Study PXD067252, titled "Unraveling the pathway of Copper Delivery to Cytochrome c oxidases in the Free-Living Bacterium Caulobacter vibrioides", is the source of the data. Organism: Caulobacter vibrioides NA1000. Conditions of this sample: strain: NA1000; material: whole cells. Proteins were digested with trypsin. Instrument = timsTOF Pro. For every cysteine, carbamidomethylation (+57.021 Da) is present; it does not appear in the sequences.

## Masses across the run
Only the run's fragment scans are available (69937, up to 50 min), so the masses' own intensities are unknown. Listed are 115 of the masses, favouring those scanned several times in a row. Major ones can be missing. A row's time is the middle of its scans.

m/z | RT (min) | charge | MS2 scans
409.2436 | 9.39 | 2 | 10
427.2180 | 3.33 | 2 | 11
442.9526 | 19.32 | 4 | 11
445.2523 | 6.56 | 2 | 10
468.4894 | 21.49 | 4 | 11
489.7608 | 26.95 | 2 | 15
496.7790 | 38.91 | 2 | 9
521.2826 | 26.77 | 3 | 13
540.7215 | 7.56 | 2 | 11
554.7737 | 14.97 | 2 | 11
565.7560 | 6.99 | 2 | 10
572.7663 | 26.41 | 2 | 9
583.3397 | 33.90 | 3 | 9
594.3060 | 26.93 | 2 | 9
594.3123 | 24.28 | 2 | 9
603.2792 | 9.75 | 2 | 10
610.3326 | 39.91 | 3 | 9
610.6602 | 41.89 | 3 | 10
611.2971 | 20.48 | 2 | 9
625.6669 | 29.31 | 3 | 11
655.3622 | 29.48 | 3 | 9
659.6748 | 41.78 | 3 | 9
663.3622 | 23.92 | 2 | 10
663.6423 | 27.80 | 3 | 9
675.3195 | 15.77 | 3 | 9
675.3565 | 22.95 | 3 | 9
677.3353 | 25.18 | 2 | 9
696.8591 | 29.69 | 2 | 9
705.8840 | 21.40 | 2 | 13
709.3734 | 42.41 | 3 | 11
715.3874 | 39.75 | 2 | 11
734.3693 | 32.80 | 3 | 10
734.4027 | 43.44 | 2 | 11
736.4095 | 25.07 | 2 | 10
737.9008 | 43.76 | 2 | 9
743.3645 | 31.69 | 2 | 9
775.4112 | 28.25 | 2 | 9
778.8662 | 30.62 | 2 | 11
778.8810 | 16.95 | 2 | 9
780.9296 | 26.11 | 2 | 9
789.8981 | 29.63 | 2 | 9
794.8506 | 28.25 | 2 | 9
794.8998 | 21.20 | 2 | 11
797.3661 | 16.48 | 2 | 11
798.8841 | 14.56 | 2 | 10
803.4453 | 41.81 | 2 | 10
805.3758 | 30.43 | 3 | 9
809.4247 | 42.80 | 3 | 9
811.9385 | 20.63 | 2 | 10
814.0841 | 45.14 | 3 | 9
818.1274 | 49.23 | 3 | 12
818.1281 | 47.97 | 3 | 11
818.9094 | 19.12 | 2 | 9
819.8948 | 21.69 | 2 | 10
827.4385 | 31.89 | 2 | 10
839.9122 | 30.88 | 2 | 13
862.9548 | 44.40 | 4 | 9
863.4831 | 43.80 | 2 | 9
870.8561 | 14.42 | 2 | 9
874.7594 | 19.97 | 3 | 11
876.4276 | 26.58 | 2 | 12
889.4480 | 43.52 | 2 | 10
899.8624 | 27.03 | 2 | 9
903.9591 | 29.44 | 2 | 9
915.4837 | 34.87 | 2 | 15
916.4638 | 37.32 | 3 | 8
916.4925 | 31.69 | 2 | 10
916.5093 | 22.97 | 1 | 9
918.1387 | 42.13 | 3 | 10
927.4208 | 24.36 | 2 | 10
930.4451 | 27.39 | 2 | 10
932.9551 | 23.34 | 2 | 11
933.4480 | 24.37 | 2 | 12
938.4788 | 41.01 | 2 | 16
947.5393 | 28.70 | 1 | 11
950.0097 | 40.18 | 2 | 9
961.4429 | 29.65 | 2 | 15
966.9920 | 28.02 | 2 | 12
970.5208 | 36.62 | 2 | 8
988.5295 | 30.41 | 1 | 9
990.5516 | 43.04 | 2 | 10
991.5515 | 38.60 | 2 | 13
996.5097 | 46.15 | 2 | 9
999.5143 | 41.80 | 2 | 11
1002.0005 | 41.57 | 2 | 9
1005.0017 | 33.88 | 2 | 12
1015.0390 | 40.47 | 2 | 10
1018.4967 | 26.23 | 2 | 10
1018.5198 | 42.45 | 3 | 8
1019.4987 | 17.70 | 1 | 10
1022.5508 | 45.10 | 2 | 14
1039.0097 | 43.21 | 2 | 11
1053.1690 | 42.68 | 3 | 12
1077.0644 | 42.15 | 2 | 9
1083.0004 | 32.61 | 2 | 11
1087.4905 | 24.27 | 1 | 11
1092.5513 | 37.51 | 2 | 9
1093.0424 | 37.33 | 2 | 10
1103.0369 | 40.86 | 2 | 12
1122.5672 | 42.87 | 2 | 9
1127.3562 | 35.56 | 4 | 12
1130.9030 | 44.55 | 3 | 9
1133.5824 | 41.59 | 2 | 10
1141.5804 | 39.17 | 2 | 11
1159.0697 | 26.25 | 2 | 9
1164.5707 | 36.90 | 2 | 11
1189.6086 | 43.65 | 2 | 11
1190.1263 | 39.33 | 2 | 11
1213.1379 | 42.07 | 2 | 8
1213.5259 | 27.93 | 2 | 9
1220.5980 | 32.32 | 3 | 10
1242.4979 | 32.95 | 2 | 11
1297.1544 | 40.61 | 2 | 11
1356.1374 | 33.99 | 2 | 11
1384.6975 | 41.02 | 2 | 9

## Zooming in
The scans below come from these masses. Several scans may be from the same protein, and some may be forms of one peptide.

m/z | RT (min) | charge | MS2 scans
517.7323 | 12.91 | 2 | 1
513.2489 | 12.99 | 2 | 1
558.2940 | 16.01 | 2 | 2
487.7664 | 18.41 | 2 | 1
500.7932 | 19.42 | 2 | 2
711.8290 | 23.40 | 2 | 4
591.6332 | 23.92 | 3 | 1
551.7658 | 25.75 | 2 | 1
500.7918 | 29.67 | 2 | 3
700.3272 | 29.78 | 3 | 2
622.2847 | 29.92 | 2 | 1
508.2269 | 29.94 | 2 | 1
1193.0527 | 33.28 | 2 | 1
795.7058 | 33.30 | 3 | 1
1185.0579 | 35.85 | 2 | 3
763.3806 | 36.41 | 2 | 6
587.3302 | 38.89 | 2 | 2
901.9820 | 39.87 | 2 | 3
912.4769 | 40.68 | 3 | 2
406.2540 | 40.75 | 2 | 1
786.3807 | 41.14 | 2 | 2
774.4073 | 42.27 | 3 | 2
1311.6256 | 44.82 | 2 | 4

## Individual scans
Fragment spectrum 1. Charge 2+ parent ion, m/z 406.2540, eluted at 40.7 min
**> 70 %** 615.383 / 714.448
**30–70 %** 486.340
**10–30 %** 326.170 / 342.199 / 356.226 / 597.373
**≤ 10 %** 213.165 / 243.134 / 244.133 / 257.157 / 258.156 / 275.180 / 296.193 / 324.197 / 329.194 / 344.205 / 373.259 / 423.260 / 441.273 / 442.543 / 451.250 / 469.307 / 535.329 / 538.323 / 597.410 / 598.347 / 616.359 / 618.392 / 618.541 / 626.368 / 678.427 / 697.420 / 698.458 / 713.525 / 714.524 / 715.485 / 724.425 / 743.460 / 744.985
Interpretation: PVELVVR
Match confidence: 0.95
Ions assigned: 243.134 (int EL) | 257.157 (y(2)-NH3) | 326.170 (b(3)) | 342.199 (int VEL) | 356.226 (y(3)-NH3) | 373.259 (y(3)) | 441.273 (int VELV) | 469.307 (y(4)-NH3) | 486.340 (y(4)) | 538.323 (b(5)) | 597.373 (y(5)-H2O) | 598.347 (y(5)-NH3) | 615.383 (y(5)) | 697.420 (y(6)-NH3) | 714.448 (y(6))

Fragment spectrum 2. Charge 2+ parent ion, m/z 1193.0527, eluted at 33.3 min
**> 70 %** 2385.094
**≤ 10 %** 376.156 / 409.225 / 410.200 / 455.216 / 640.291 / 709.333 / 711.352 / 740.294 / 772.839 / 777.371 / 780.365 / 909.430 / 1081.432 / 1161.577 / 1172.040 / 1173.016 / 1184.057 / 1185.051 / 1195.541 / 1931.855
Interpretation: QTGPAPELDPQVADDAAAAGM[+15.9949]TSR
Match confidence: 0.60
Other candidates: another sequence or form (0.40)
Ions assigned: 455.216 (b(5)) | 709.333 (y(7)) | 777.371 (b(8)-NH3) | 780.365 (y(8)) | 909.430 (b(9)) | 1184.057 (prec-H2O 2+) | 2385.094 (prec)

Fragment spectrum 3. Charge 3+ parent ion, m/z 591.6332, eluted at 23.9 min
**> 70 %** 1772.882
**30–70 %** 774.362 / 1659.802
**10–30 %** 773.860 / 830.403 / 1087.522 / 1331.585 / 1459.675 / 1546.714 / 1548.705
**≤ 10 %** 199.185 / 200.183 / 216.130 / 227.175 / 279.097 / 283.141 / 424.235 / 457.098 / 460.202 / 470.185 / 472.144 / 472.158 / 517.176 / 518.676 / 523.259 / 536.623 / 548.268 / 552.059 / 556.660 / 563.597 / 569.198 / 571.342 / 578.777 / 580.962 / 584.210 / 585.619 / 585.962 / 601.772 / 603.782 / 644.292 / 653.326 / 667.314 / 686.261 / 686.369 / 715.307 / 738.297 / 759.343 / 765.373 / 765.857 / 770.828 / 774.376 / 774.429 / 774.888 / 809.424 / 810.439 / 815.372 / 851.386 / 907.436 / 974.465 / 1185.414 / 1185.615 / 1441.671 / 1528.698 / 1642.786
Interpretation: ILSKEDYDRTETFR
Match confidence: 0.99
Ions assigned: 227.175 (b(2)) | 279.097 (int DY) | 460.202 (int SKED) | 571.342 (b(5)) | 585.619 (prec-H2O 3+) | 585.962 (prec-NH3 3+) | 601.772 (y(9) 2+) | 653.326 (y(5)) | 667.314 (b(11)-NH3 2+) | 686.369 (b(6)) | 773.860 (y(12) 2+) | 774.362 (y(12) 2+ M+1) | 809.424 (y(6)) | 830.403 (y(13) 2+) | 907.436 (y(7)-NH3) | 1087.522 (y(8)) | 1331.585 (y(10)) | 1441.671 (y(11)-H2O) | 1459.675 (y(11)) | 1528.698 (y(12)-H2O) | 1546.714 (y(12)) | 1642.786 (y(13)-NH3) | 1659.802 (y(13)) | 1772.882 (prec)

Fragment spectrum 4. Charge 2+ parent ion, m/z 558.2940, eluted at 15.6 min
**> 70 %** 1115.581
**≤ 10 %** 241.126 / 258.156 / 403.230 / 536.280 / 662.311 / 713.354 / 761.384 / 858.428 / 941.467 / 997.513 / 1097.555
Interpretation: TRPVSGDLDR
Match confidence: 0.99
Ions assigned: 241.126 (b(2)-NH3) | 258.156 (b(2)) | 403.230 (y(3)) | 662.311 (y(6)) | 713.354 (b(7)) | 761.384 (y(7)) | 858.428 (y(8)) | 941.467 (b(9)) | 997.513 (y(9)-NH3) | 1115.581 (prec)

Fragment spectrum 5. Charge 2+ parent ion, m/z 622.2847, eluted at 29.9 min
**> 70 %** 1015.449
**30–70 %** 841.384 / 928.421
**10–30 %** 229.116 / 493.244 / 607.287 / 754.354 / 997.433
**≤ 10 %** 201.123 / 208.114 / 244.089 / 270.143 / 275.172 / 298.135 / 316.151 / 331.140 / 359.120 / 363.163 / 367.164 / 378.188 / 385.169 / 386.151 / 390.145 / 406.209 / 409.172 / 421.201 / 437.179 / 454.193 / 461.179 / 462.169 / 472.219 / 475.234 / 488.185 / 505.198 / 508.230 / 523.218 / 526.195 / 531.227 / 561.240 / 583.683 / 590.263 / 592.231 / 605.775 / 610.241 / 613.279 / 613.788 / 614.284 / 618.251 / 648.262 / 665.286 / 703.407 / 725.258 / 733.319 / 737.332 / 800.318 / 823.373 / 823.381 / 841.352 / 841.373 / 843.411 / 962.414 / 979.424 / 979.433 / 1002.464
Interpretation: DISSSFNSMGAK
Match confidence: 0.99
Ions assigned: 201.123 (a(2)) | 229.116 (b(2)) | 275.172 (y(3)) | 298.135 (b(3)-H2O) | 316.151 (b(3)) | 385.169 (b(4)-H2O) | 390.145 (int NSMG) | 406.209 (y(4)) | 409.172 (int SSSF) | 421.201 (y(8) 2+) | 475.234 (y(5)-H2O) | 493.244 (y(5)) | 508.230 (y(10) 2+) | 590.263 (y(6)-NH3) | 607.287 (y(6)) | 613.279 (prec-H2O 2+) | 733.319 (b(7)-H2O) | 737.332 (y(7)-NH3) | 754.354 (y(7)) | 823.373 (y(8)-H2O) | 841.384 (y(8)) | 928.421 (y(9)) | 997.433 (y(10)-H2O) | 1015.449 (y(10))

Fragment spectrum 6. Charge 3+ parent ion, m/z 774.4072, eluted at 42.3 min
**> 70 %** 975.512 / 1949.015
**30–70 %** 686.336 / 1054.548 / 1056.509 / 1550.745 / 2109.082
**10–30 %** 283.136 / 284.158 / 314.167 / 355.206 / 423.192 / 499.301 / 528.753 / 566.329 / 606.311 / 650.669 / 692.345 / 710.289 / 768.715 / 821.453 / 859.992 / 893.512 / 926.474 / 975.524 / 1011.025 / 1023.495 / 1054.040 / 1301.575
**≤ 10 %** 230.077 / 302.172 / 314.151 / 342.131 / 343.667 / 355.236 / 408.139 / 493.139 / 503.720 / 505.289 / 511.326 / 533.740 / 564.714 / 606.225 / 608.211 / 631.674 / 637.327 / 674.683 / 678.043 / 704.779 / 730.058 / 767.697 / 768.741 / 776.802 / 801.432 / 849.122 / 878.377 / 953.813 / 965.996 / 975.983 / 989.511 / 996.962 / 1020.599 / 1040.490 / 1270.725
Interpretation: TLSAPNALAVVDLPCLPNHYR
Match confidence: 0.90
Ions assigned: 284.158 (b(3)-H2O) | 302.172 (b(3)) | 343.667 (y(5) 2+) | 355.236 (int ALAV) | 528.753 (y(8) 2+) | 566.329 (int PNALAV) | 637.327 (b(7)-H2O) | 686.336 (y(5)) | 692.345 (y(11) 2+) | 768.741 (prec-NH3 3+) | 821.453 (b(9)-H2O) | 926.474 (y(16) 2+) | 965.996 (y(17)-H2O 2+) | 1054.040 (y(19) 2+) | 1054.548 (y(19) 2+ M+1) | 1056.509 (y(8)) | 1949.015 (y(17))

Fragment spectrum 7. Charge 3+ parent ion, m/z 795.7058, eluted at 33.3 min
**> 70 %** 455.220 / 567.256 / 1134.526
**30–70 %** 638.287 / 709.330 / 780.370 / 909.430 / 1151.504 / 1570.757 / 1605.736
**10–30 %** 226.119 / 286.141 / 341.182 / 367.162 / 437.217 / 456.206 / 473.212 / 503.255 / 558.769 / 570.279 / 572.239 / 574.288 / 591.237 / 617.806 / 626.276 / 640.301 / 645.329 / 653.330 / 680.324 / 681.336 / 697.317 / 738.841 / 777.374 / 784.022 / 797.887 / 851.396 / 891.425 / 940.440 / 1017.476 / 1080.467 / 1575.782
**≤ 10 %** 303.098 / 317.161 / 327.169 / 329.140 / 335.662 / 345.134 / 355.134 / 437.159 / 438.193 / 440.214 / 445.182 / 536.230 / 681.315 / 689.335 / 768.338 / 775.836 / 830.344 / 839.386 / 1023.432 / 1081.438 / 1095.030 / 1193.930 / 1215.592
Interpretation: QTGPAPELDPQVADDAAAAGM[+15.9949]TSR
Match confidence: 0.90
Ions assigned: 226.119 (int PQ) | 367.162 (b(4)-NH3) | 437.217 (b(5)-H2O) | 438.193 (b(5)-NH3) | 440.214 (int DPQV) | 455.220 (b(5)) | 503.255 (y(5)-CH4SO) | 567.256 (y(5)) | 574.288 (y(6)-CH4SO) | 626.276 (y(13) 2+) | 638.287 (y(6)) | 645.329 (y(7)-CH4SO) | 680.324 (int PELDPQ) | 681.315 (b(7)) | 709.330 (y(7)) | 738.841 (y(15) 2+) | 777.374 (b(8)-NH3) | 780.370 (y(8)) | 851.396 (y(9)) | 891.425 (b(9)-H2O) | 909.430 (b(9)) | 1081.438 (y(11)) | 1134.526 (b(11)) | 1215.592 (b(12)-H2O) | 1605.736 (b(16))

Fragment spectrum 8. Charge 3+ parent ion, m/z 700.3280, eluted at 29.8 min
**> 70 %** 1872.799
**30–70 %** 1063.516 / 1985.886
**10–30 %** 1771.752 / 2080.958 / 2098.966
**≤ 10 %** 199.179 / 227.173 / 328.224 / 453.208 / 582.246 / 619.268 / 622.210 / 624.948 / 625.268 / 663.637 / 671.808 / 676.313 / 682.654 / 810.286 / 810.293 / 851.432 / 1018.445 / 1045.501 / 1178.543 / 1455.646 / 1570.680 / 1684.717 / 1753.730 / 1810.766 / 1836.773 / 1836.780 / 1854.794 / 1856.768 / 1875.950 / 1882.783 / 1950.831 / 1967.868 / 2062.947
Interpretation: ILTSNDNYDPDRIEYDR
Match confidence: 0.99
Ions assigned: 199.179 (a(2)) | 227.173 (b(2)) | 328.224 (b(3)) | 453.208 (y(3)) | 582.246 (y(4)) | 851.432 (y(6)) | 1018.445 (b(9)-H2O) | 1045.501 (y(8)-H2O) | 1063.516 (y(8)) | 1178.543 (y(9)) | 1455.646 (y(11)) | 1570.680 (y(12)) | 1684.717 (y(13)) | 1753.730 (y(14)-H2O) | 1771.752 (y(14)) | 1854.794 (y(15)-H2O) | 1872.799 (y(15)) | 1967.868 (y(16)-H2O) | 1985.886 (y(16)) | 2098.966 (prec)

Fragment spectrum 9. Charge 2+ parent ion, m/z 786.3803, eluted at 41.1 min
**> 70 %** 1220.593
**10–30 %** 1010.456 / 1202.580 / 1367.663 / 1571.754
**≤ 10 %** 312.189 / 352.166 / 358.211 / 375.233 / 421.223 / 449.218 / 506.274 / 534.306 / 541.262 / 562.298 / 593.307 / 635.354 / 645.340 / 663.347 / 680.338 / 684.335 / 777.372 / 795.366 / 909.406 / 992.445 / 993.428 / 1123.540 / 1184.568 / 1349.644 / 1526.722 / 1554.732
Interpretation: FGFPLTNDSSMSLR
Match confidence: 0.99
Ions assigned: 312.189 (int PLT) | 352.166 (b(3)) | 358.211 (y(3)-NH3) | 375.233 (y(3)) | 421.223 (a(4)) | 449.218 (b(4)) | 506.274 (y(4)) | 534.306 (a(5)) | 541.262 (int PLTND) | 562.298 (b(5)) | 593.307 (y(5)) | 635.354 (a(6)) | 645.340 (b(6)-H2O) | 663.347 (b(6)) | 680.338 (y(6)) | 684.335 (y(12) 2+) | 777.372 (prec-H2O 2+) | 795.366 (y(7)) | 909.406 (y(8)) | 992.445 (y(9)-H2O) | 993.428 (y(9)-NH3) | 1010.456 (y(9)) | 1123.540 (y(10)) | 1202.580 (y(11)-H2O) | 1220.593 (y(11)) | 1349.644 (y(12)-H2O) | 1367.663 (y(12)) | 1571.754 (prec)

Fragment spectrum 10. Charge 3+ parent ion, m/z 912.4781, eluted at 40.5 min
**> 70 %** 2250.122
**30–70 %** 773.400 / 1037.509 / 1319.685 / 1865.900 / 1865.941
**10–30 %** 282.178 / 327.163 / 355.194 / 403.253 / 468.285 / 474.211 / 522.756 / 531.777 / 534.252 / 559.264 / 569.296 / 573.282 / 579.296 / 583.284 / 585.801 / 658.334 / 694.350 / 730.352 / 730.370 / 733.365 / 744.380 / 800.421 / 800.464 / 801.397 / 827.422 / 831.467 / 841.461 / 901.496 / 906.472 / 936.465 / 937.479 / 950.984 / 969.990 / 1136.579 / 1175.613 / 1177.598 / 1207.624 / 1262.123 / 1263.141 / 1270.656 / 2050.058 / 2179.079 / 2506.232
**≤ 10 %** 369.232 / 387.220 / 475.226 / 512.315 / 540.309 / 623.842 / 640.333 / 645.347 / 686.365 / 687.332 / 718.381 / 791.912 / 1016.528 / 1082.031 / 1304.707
Interpretation: VISSVAELAPDKNGFAVTYTLEEGPK
Match confidence: 0.99
Ions assigned: 282.178 (b(3)-H2O) | 387.220 (b(4)) | 468.285 (b(5)-H2O) | 559.264 (y(5)) | 686.365 (b(7)) | 773.400 (y(7)) | 791.912 (b(16)-NH3 2+) | 800.421 (b(16) 2+) | 827.422 (y(15) 2+) | 906.472 (prec-H2O 3+) | 936.465 (y(8)) | 1016.528 (y(19)-H2O 2+) | 1037.509 (y(9)) | 1136.579 (y(10)) | 1207.624 (y(11)) | 1262.123 (y(24) 2+) | 1865.941 (y(17)) | 2050.058 (y(19)) | 2179.079 (y(20)) | 2250.122 (y(21)) | 2506.232 (y(24)-NH3)

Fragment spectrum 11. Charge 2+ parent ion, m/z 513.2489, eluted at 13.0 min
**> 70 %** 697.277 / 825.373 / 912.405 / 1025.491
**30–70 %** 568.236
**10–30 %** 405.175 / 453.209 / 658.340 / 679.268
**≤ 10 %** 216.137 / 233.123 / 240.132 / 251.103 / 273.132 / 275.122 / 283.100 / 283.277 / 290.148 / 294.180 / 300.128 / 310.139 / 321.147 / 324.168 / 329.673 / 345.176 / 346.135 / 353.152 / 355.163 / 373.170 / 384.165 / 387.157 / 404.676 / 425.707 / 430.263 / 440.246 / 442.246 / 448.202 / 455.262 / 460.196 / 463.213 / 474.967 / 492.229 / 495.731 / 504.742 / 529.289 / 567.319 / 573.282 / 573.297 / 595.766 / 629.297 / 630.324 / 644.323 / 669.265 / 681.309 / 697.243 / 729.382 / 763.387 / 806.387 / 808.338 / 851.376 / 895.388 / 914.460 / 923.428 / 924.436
Interpretation: LSKEDYDR
Match confidence: 0.99
Ions assigned: 290.148 (y(2)) | 345.176 (int SKE) | 355.163 (int KED-H2O) | 373.170 (int KED) | 404.676 (y(6)-NH3 2+) | 440.246 (b(4)-H2O) | 453.209 (y(3)) | 568.236 (y(4)) | 573.282 (b(5)) | 679.268 (y(5)-H2O) | 697.277 (y(5)) | 825.373 (y(6)) | 851.376 (b(7)) | 912.405 (y(7)) | 1025.491 (prec)

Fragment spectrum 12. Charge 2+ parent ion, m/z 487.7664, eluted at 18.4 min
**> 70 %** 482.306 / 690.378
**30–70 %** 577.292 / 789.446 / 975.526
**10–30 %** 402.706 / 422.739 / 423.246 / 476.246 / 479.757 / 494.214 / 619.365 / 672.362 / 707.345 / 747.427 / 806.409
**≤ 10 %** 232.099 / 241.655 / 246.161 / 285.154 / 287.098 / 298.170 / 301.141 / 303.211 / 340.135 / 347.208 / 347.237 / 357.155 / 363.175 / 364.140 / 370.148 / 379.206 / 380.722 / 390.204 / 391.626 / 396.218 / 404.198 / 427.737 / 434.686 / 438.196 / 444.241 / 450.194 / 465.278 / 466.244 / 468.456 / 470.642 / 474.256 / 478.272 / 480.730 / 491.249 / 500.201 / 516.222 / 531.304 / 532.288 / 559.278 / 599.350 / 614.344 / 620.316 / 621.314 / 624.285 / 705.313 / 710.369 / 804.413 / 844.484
Interpretation: GQVLTETAR
Match confidence: 0.99
Ions assigned: 285.154 (b(3)) | 347.208 (y(3)) | 476.246 (y(4)) | 559.278 (y(5)-H2O) | 577.292 (y(5)) | 672.362 (y(6)-H2O) | 690.378 (y(6)) | 789.446 (y(7))

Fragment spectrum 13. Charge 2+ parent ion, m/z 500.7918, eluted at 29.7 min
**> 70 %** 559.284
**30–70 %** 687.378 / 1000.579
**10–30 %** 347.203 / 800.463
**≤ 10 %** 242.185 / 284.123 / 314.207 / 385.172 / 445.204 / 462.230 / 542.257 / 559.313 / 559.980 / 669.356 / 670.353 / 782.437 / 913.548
Interpretation: not identified

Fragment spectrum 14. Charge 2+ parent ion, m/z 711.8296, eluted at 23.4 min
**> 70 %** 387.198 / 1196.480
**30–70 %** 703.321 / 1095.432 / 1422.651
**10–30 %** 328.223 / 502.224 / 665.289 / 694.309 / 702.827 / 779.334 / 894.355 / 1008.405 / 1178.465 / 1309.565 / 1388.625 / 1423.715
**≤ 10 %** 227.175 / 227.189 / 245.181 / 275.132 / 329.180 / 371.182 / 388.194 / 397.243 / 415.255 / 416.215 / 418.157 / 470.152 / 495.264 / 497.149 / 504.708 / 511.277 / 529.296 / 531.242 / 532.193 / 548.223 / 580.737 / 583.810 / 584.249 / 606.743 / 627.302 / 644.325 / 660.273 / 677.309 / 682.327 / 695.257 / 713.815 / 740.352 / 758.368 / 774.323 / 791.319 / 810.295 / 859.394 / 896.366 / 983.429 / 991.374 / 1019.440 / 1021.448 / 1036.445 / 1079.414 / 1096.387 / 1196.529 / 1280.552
Relative to scan 8, the neutral mass is about 676.32 Da lighter. The peaks in common include that scan's b(2) and b(3). Shifted by that mass: that scan's y(8) to 387.198 (y(3) here), y(9) to 502.224 (y(4) here), y(11) to 779.334 (y(6) here), y(12) to 894.355 (y(7) here), y(13) to 1008.405 (y(8) here).
Interpretation: ILTSNDNYDPDR
Match confidence: 0.99
Ions assigned: 227.175 (b(2)) | 328.223 (b(3)) | 387.198 (y(3)) | 397.243 (b(4)-H2O) | 415.255 (b(4)) | 416.215 (int LTSN) | 418.157 (int TSND) | 502.224 (y(4)) | 504.708 (y(8) 2+) | 529.296 (b(5)) | 548.223 (y(9) 2+) | 627.302 (b(6)-NH3) | 644.325 (b(6)) | 665.289 (y(5)) | 702.827 (prec-H2O 2+) | 703.321 (prec-NH3 2+) | 740.352 (b(7)-H2O) | 758.368 (b(7)) | 779.334 (y(6)) | 894.355 (y(7)) | 991.374 (y(8)-NH3) | 1008.405 (y(8)) | 1019.440 (b(9)-NH3) | 1095.432 (y(9)) | 1178.465 (y(10)-H2O) | 1196.480 (y(10)) | 1309.565 (y(11)) | 1422.651 (prec)

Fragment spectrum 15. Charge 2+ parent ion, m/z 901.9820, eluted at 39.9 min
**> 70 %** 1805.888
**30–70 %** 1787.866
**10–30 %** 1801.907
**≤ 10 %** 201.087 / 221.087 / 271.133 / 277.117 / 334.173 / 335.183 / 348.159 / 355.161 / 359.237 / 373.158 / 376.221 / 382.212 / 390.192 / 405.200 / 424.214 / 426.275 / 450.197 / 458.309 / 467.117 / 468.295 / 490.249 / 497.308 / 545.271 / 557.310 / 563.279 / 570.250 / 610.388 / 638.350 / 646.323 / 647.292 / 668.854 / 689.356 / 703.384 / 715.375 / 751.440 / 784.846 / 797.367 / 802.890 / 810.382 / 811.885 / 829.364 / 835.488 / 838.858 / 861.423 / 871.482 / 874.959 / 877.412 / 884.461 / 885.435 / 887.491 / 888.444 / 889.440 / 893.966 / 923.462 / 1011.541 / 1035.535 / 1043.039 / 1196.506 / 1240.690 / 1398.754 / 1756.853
Interpretation: GYLAGTTSTSILTLYNK
Match confidence: 0.90
Ions assigned: 334.173 (b(3)) | 424.214 (y(3)) | 545.271 (b(6)-H2O) | 563.279 (b(6)) | 638.350 (y(5)) | 646.323 (b(7)-H2O) | 751.440 (y(6)) | 1240.690 (y(11)) | 1398.754 (y(13))

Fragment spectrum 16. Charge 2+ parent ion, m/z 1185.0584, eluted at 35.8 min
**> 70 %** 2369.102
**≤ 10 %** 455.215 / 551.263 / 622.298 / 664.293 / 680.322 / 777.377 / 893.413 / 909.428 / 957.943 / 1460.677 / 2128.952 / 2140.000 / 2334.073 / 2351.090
Relative to scan 7, this peptide measures about 15.99 Da lighter. Recurring here: that scan's b(9). Moved by the same mass: scan 7's y(5) to 551.263, y(6) to 622.298.
Interpretation: QTGPAPELDPQVADDAAAAGMTSR
Match confidence: 0.60
Other candidates: another sequence or form (0.40)
Ions assigned: 551.263 (y(5)) | 622.298 (y(6)) | 664.293 (b(7)-NH3) | 777.377 (b(8)-NH3) | 909.428 (b(9)) | 957.943 (y(19) 2+) | 1460.677 (y(15)) | 2140.000 (y(22)) | 2369.102 (prec)

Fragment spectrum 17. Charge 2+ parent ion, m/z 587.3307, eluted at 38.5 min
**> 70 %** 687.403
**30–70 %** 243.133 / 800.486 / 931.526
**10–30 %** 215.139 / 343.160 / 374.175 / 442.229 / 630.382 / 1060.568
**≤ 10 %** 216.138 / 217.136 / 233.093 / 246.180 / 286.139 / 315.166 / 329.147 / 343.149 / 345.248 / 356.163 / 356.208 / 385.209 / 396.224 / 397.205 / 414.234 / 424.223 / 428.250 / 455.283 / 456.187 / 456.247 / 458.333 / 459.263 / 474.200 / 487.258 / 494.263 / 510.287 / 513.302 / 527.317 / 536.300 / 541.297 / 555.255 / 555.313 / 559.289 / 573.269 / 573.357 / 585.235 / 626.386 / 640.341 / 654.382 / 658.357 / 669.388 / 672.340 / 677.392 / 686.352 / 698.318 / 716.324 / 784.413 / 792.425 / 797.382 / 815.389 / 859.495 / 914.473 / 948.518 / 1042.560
Interpretation: IEMLGGDLVVK
Match confidence: 0.99
Ions assigned: 215.139 (a(2)) | 243.133 (b(2)) | 246.180 (y(2)) | 286.139 (int GDL) | 343.160 (int LGGD) | 345.248 (y(3)) | 356.163 (b(3)-H2O) | 374.175 (b(3)) | 385.209 (int GDLV) | 458.333 (y(4)) | 459.263 (a(4)) | 487.258 (b(4)) | 573.357 (y(5)) | 630.382 (y(6)) | 669.388 (y(7)-H2O) | 687.403 (y(7)) | 698.318 (b(7)-H2O) | 716.324 (b(7)) | 800.486 (y(8)) | 931.526 (y(9)) | 1042.560 (y(10)-H2O) | 1060.568 (y(10))

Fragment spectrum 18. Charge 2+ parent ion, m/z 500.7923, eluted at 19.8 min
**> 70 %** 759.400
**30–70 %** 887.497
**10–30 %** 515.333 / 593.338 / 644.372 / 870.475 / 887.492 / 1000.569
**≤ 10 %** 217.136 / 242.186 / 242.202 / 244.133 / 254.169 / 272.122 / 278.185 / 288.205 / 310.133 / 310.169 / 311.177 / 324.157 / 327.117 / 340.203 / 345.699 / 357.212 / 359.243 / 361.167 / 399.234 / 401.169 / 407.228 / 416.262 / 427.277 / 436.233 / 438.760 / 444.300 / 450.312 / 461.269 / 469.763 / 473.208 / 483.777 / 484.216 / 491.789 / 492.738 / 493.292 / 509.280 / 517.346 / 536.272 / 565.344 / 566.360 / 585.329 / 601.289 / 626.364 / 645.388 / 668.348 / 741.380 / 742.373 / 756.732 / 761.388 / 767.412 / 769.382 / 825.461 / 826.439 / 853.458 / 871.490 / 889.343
Interpretation: LKDEVQIR
Match confidence: 0.99
Ions assigned: 242.186 (b(2)) | 288.205 (y(2)) | 357.212 (b(3)) | 399.234 (y(3)-NH3) | 416.262 (y(3)) | 491.789 (prec-H2O 2+) | 515.333 (y(4)) | 585.329 (b(5)) | 626.364 (y(5)-H2O) | 644.372 (y(5)) | 741.380 (y(6)-H2O) | 742.373 (y(6)-NH3) | 759.400 (y(6)) | 870.475 (y(7)-NH3) | 887.497 (y(7))

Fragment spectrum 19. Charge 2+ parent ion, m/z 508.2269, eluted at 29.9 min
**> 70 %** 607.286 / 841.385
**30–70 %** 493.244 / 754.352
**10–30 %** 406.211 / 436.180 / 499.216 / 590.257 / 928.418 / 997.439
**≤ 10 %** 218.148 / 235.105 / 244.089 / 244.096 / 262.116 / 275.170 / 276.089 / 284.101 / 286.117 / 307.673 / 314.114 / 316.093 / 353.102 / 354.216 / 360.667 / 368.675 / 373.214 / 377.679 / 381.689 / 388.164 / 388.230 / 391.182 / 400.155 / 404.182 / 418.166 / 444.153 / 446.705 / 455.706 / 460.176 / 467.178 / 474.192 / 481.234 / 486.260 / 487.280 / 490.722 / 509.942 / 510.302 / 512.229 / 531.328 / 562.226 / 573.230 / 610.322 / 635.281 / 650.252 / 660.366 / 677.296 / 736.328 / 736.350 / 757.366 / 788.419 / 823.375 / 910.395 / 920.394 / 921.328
Compared with scan 5, the neutral mass is about 228.12 Da lighter. Recurring here: scan 5's y(3), y(4), y(5), y(6), y(7), y(8) and y(9).
Interpretation: SSSFNSMGAK
Match confidence: 0.99
Ions assigned: 218.148 (y(2)) | 235.105 (int SF) | 262.116 (int FN) | 275.170 (y(3)) | 368.675 (y(7)-H2O 2+) | 377.679 (y(7) 2+) | 406.211 (y(4)) | 436.180 (int SSFN) | 455.706 (y(9)-H2O 2+) | 493.244 (y(5)) | 590.257 (y(6)-NH3) | 607.286 (y(6)) | 736.350 (y(7)-H2O) | 754.352 (y(7)) | 823.375 (y(8)-H2O) | 841.385 (y(8)) | 928.418 (y(9))

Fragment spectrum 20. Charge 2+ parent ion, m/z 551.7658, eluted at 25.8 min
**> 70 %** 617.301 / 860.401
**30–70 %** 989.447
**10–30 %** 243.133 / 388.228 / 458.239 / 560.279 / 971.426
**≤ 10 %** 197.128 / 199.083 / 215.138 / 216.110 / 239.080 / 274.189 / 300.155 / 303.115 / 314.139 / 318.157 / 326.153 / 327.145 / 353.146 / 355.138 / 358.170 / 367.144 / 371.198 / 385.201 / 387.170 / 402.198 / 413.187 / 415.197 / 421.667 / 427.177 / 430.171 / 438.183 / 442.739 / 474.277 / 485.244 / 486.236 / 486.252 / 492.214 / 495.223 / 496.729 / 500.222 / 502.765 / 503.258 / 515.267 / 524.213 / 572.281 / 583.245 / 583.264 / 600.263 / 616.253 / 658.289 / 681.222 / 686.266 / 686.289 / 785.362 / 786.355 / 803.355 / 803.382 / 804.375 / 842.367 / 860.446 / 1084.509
Interpretation: IEGWGGDNVR
Match confidence: 0.99
Ions assigned: 215.138 (a(2)) | 243.133 (b(2)) | 274.189 (y(2)) | 300.155 (b(3)) | 371.198 (y(3)-NH3) | 388.228 (y(3)) | 402.198 (y(7) 2+) | 430.171 (int EGWG) | 458.239 (a(4)) | 485.244 (y(4)-H2O) | 486.236 (b(4)) | 495.223 (y(9) 2+) | 503.258 (y(4)) | 560.279 (y(5)) | 617.301 (y(6)) | 785.362 (y(7)-H2O) | 786.355 (y(7)-NH3) | 803.382 (y(7)) | 860.401 (y(8)) | 971.426 (y(9)-H2O) | 989.447 (y(9))

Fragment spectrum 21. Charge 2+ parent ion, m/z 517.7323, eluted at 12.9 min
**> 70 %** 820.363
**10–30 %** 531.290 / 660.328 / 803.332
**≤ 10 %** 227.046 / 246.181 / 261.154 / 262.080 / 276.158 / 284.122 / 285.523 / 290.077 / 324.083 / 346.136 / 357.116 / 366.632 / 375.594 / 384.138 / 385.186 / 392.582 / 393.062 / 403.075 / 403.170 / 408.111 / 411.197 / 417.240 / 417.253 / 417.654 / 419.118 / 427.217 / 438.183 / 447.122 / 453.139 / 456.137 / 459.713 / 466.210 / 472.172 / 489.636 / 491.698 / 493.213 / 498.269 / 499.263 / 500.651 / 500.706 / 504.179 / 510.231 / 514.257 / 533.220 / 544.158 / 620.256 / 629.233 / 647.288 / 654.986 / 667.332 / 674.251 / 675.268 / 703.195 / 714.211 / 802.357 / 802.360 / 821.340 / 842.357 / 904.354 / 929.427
Interpretation: DVCENNGVK
Match confidence: 0.99
Ions assigned: 246.181 (y(2)) | 385.186 (int NNGV) | 417.240 (y(4)) | 504.179 (b(4)) | 514.257 (y(5)-NH3) | 531.290 (y(5)) | 660.328 (y(6)) | 802.357 (y(7)-H2O) | 803.332 (y(7)-NH3) | 820.363 (y(7))

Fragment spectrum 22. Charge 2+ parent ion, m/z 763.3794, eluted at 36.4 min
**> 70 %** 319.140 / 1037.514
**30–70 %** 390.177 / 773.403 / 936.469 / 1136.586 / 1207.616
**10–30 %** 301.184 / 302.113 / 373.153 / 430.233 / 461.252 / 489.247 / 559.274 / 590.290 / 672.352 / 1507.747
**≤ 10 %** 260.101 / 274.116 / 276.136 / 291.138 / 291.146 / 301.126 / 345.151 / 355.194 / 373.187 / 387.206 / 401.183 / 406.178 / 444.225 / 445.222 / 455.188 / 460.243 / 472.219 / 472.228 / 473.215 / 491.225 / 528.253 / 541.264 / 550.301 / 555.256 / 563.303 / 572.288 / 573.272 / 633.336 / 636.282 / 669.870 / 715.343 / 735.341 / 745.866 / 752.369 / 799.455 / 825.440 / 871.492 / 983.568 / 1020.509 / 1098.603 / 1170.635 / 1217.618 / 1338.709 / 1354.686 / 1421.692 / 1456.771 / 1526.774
Compared with scan 10, this peptide measures about 1209.67 Da lighter. Recurring here: that scan's y(5), y(7), y(8), y(9), y(10) and y(11).
Interpretation: NGFAVTYTLEEGPK
Match confidence: 0.99
Ions assigned: 276.136 (int GFA) | 291.146 (a(3)) | 301.126 (b(3)-H2O) | 301.184 (y(3)) | 302.113 (b(3)-NH3) | 319.140 (b(3)) | 373.153 (b(4)-NH3) | 387.206 (y(7) 2+) | 390.177 (b(4)) | 430.233 (y(4)) | 461.252 (a(5)) | 472.219 (b(5)-NH3) | 489.247 (b(5)) | 541.264 (y(5)-H2O) | 559.274 (y(5)) | 572.288 (b(6)-H2O) | 573.272 (b(6)-NH3) | 590.290 (b(6)) | 672.352 (y(6)) | 735.341 (b(7)-H2O) | 773.403 (y(7)) | 936.469 (y(8)) | 1037.514 (y(9)) | 1136.586 (y(10)) | 1207.616 (y(11)) | 1354.686 (y(12))

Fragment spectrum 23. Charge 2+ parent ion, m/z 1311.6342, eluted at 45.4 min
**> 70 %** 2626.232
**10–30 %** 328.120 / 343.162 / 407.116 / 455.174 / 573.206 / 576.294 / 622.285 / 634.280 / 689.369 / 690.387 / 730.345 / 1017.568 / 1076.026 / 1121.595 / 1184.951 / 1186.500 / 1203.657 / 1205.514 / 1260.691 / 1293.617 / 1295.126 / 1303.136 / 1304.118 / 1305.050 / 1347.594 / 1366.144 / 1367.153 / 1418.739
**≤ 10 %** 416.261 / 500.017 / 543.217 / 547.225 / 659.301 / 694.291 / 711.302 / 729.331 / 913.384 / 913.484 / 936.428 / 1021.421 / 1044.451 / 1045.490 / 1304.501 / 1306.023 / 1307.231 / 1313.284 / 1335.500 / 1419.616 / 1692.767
Interpretation: QDEVSVADSLCASGSVSQILCLQR
Match confidence: 0.90
Ions assigned: 416.261 (y(3)) | 455.174 (b(4)-NH3) | 576.294 (y(4)) | 689.369 (y(5)) | 729.331 (b(7)) | 913.384 (b(9)-H2O) | 913.484 (y(7)-NH3) | 1017.568 (y(8)) | 1076.026 (y(20) 2+) | 1186.500 (b(11)-H2O) | 1203.657 (y(10)) | 1260.691 (y(11)) | 1303.136 (prec-NH3 2+) | 1418.739 (y(13)) | 1419.616 (b(14)) | 1692.767 (b(17))

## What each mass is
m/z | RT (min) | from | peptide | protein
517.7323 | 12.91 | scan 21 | DVCENNGVK | parE3
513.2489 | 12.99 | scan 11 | LSKEDYDR | bamA
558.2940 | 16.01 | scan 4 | TRPVSGDLDR | parE3
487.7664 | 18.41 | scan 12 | GQVLTETAR | purC2
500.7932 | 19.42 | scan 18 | LKDEVQIR | bamA
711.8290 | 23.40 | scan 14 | ILTSNDNYDPDR | bamA
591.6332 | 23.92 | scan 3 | ILSKEDYDRTETFR | bamA
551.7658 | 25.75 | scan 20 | IEGWGGDNVR | bamA
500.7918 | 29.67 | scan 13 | not assigned | -
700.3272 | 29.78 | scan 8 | ILTSNDNYDPDRIEYDR | bamA
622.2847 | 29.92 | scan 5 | DISSSFNSMGAK | bamA
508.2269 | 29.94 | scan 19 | SSSFNSMGAK | bamA
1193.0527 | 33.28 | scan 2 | QTGPAPELDPQVADDAAAAGM[+15.9949]TSR (uncertain) | Uncharacterized protein (A0A0H3C8B7), if the peptide is right
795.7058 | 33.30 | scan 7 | QTGPAPELDPQVADDAAAAGM[+15.9949]TSR | Uncharacterized protein (A0A0H3C8B7)
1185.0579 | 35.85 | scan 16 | QTGPAPELDPQVADDAAAAGMTSR (uncertain) | Uncharacterized protein (A0A0H3C8B7), if the peptide is right
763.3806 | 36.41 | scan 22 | NGFAVTYTLEEGPK | bamA
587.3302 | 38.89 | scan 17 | IEMLGGDLVVK | bamA
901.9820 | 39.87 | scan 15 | GYLAGTTSTSILTLYNK | purC2
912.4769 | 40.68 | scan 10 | VISSVAELAPDKNGFAVTYTLEEGPK | bamA
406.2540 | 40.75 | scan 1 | PVELVVR | purC2
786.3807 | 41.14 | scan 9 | FGFPLTNDSSMSLR | bamA
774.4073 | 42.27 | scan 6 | TLSAPNALAVVDLPCLPNHYR | purC2
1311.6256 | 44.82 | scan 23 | QDEVSVADSLCASGSVSQILCLQR | bamA

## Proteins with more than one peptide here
- Scans 1, 6, 12 and 15: 4 peptides of Putative phosphoribosylaminoimidazole-succinocarboxamide synthase 2 (purC2, Q9A3G2). These scans cover residues 2-22, 58-66 and 98-121 of its 320 residues.
- Scans 3, 5, 8, 9, 10, 11, 14, 17, 18, 19, 20, 22 and 23: 13 peptides of Outer membrane protein assembly factor BamA (bamA, A0A0H3C9L0). These scans cover residues 95-105, 128-135, 222-238, 255-280, 528-541, 546-569, 641-650, 674-685 and 766-779 of its 787 residues.
- Scans 4 and 21: 2 peptides of Toxin ParE3 (parE3, Q9A4S4). These scans cover residues 7-16 and 20-28 of its 100 residues.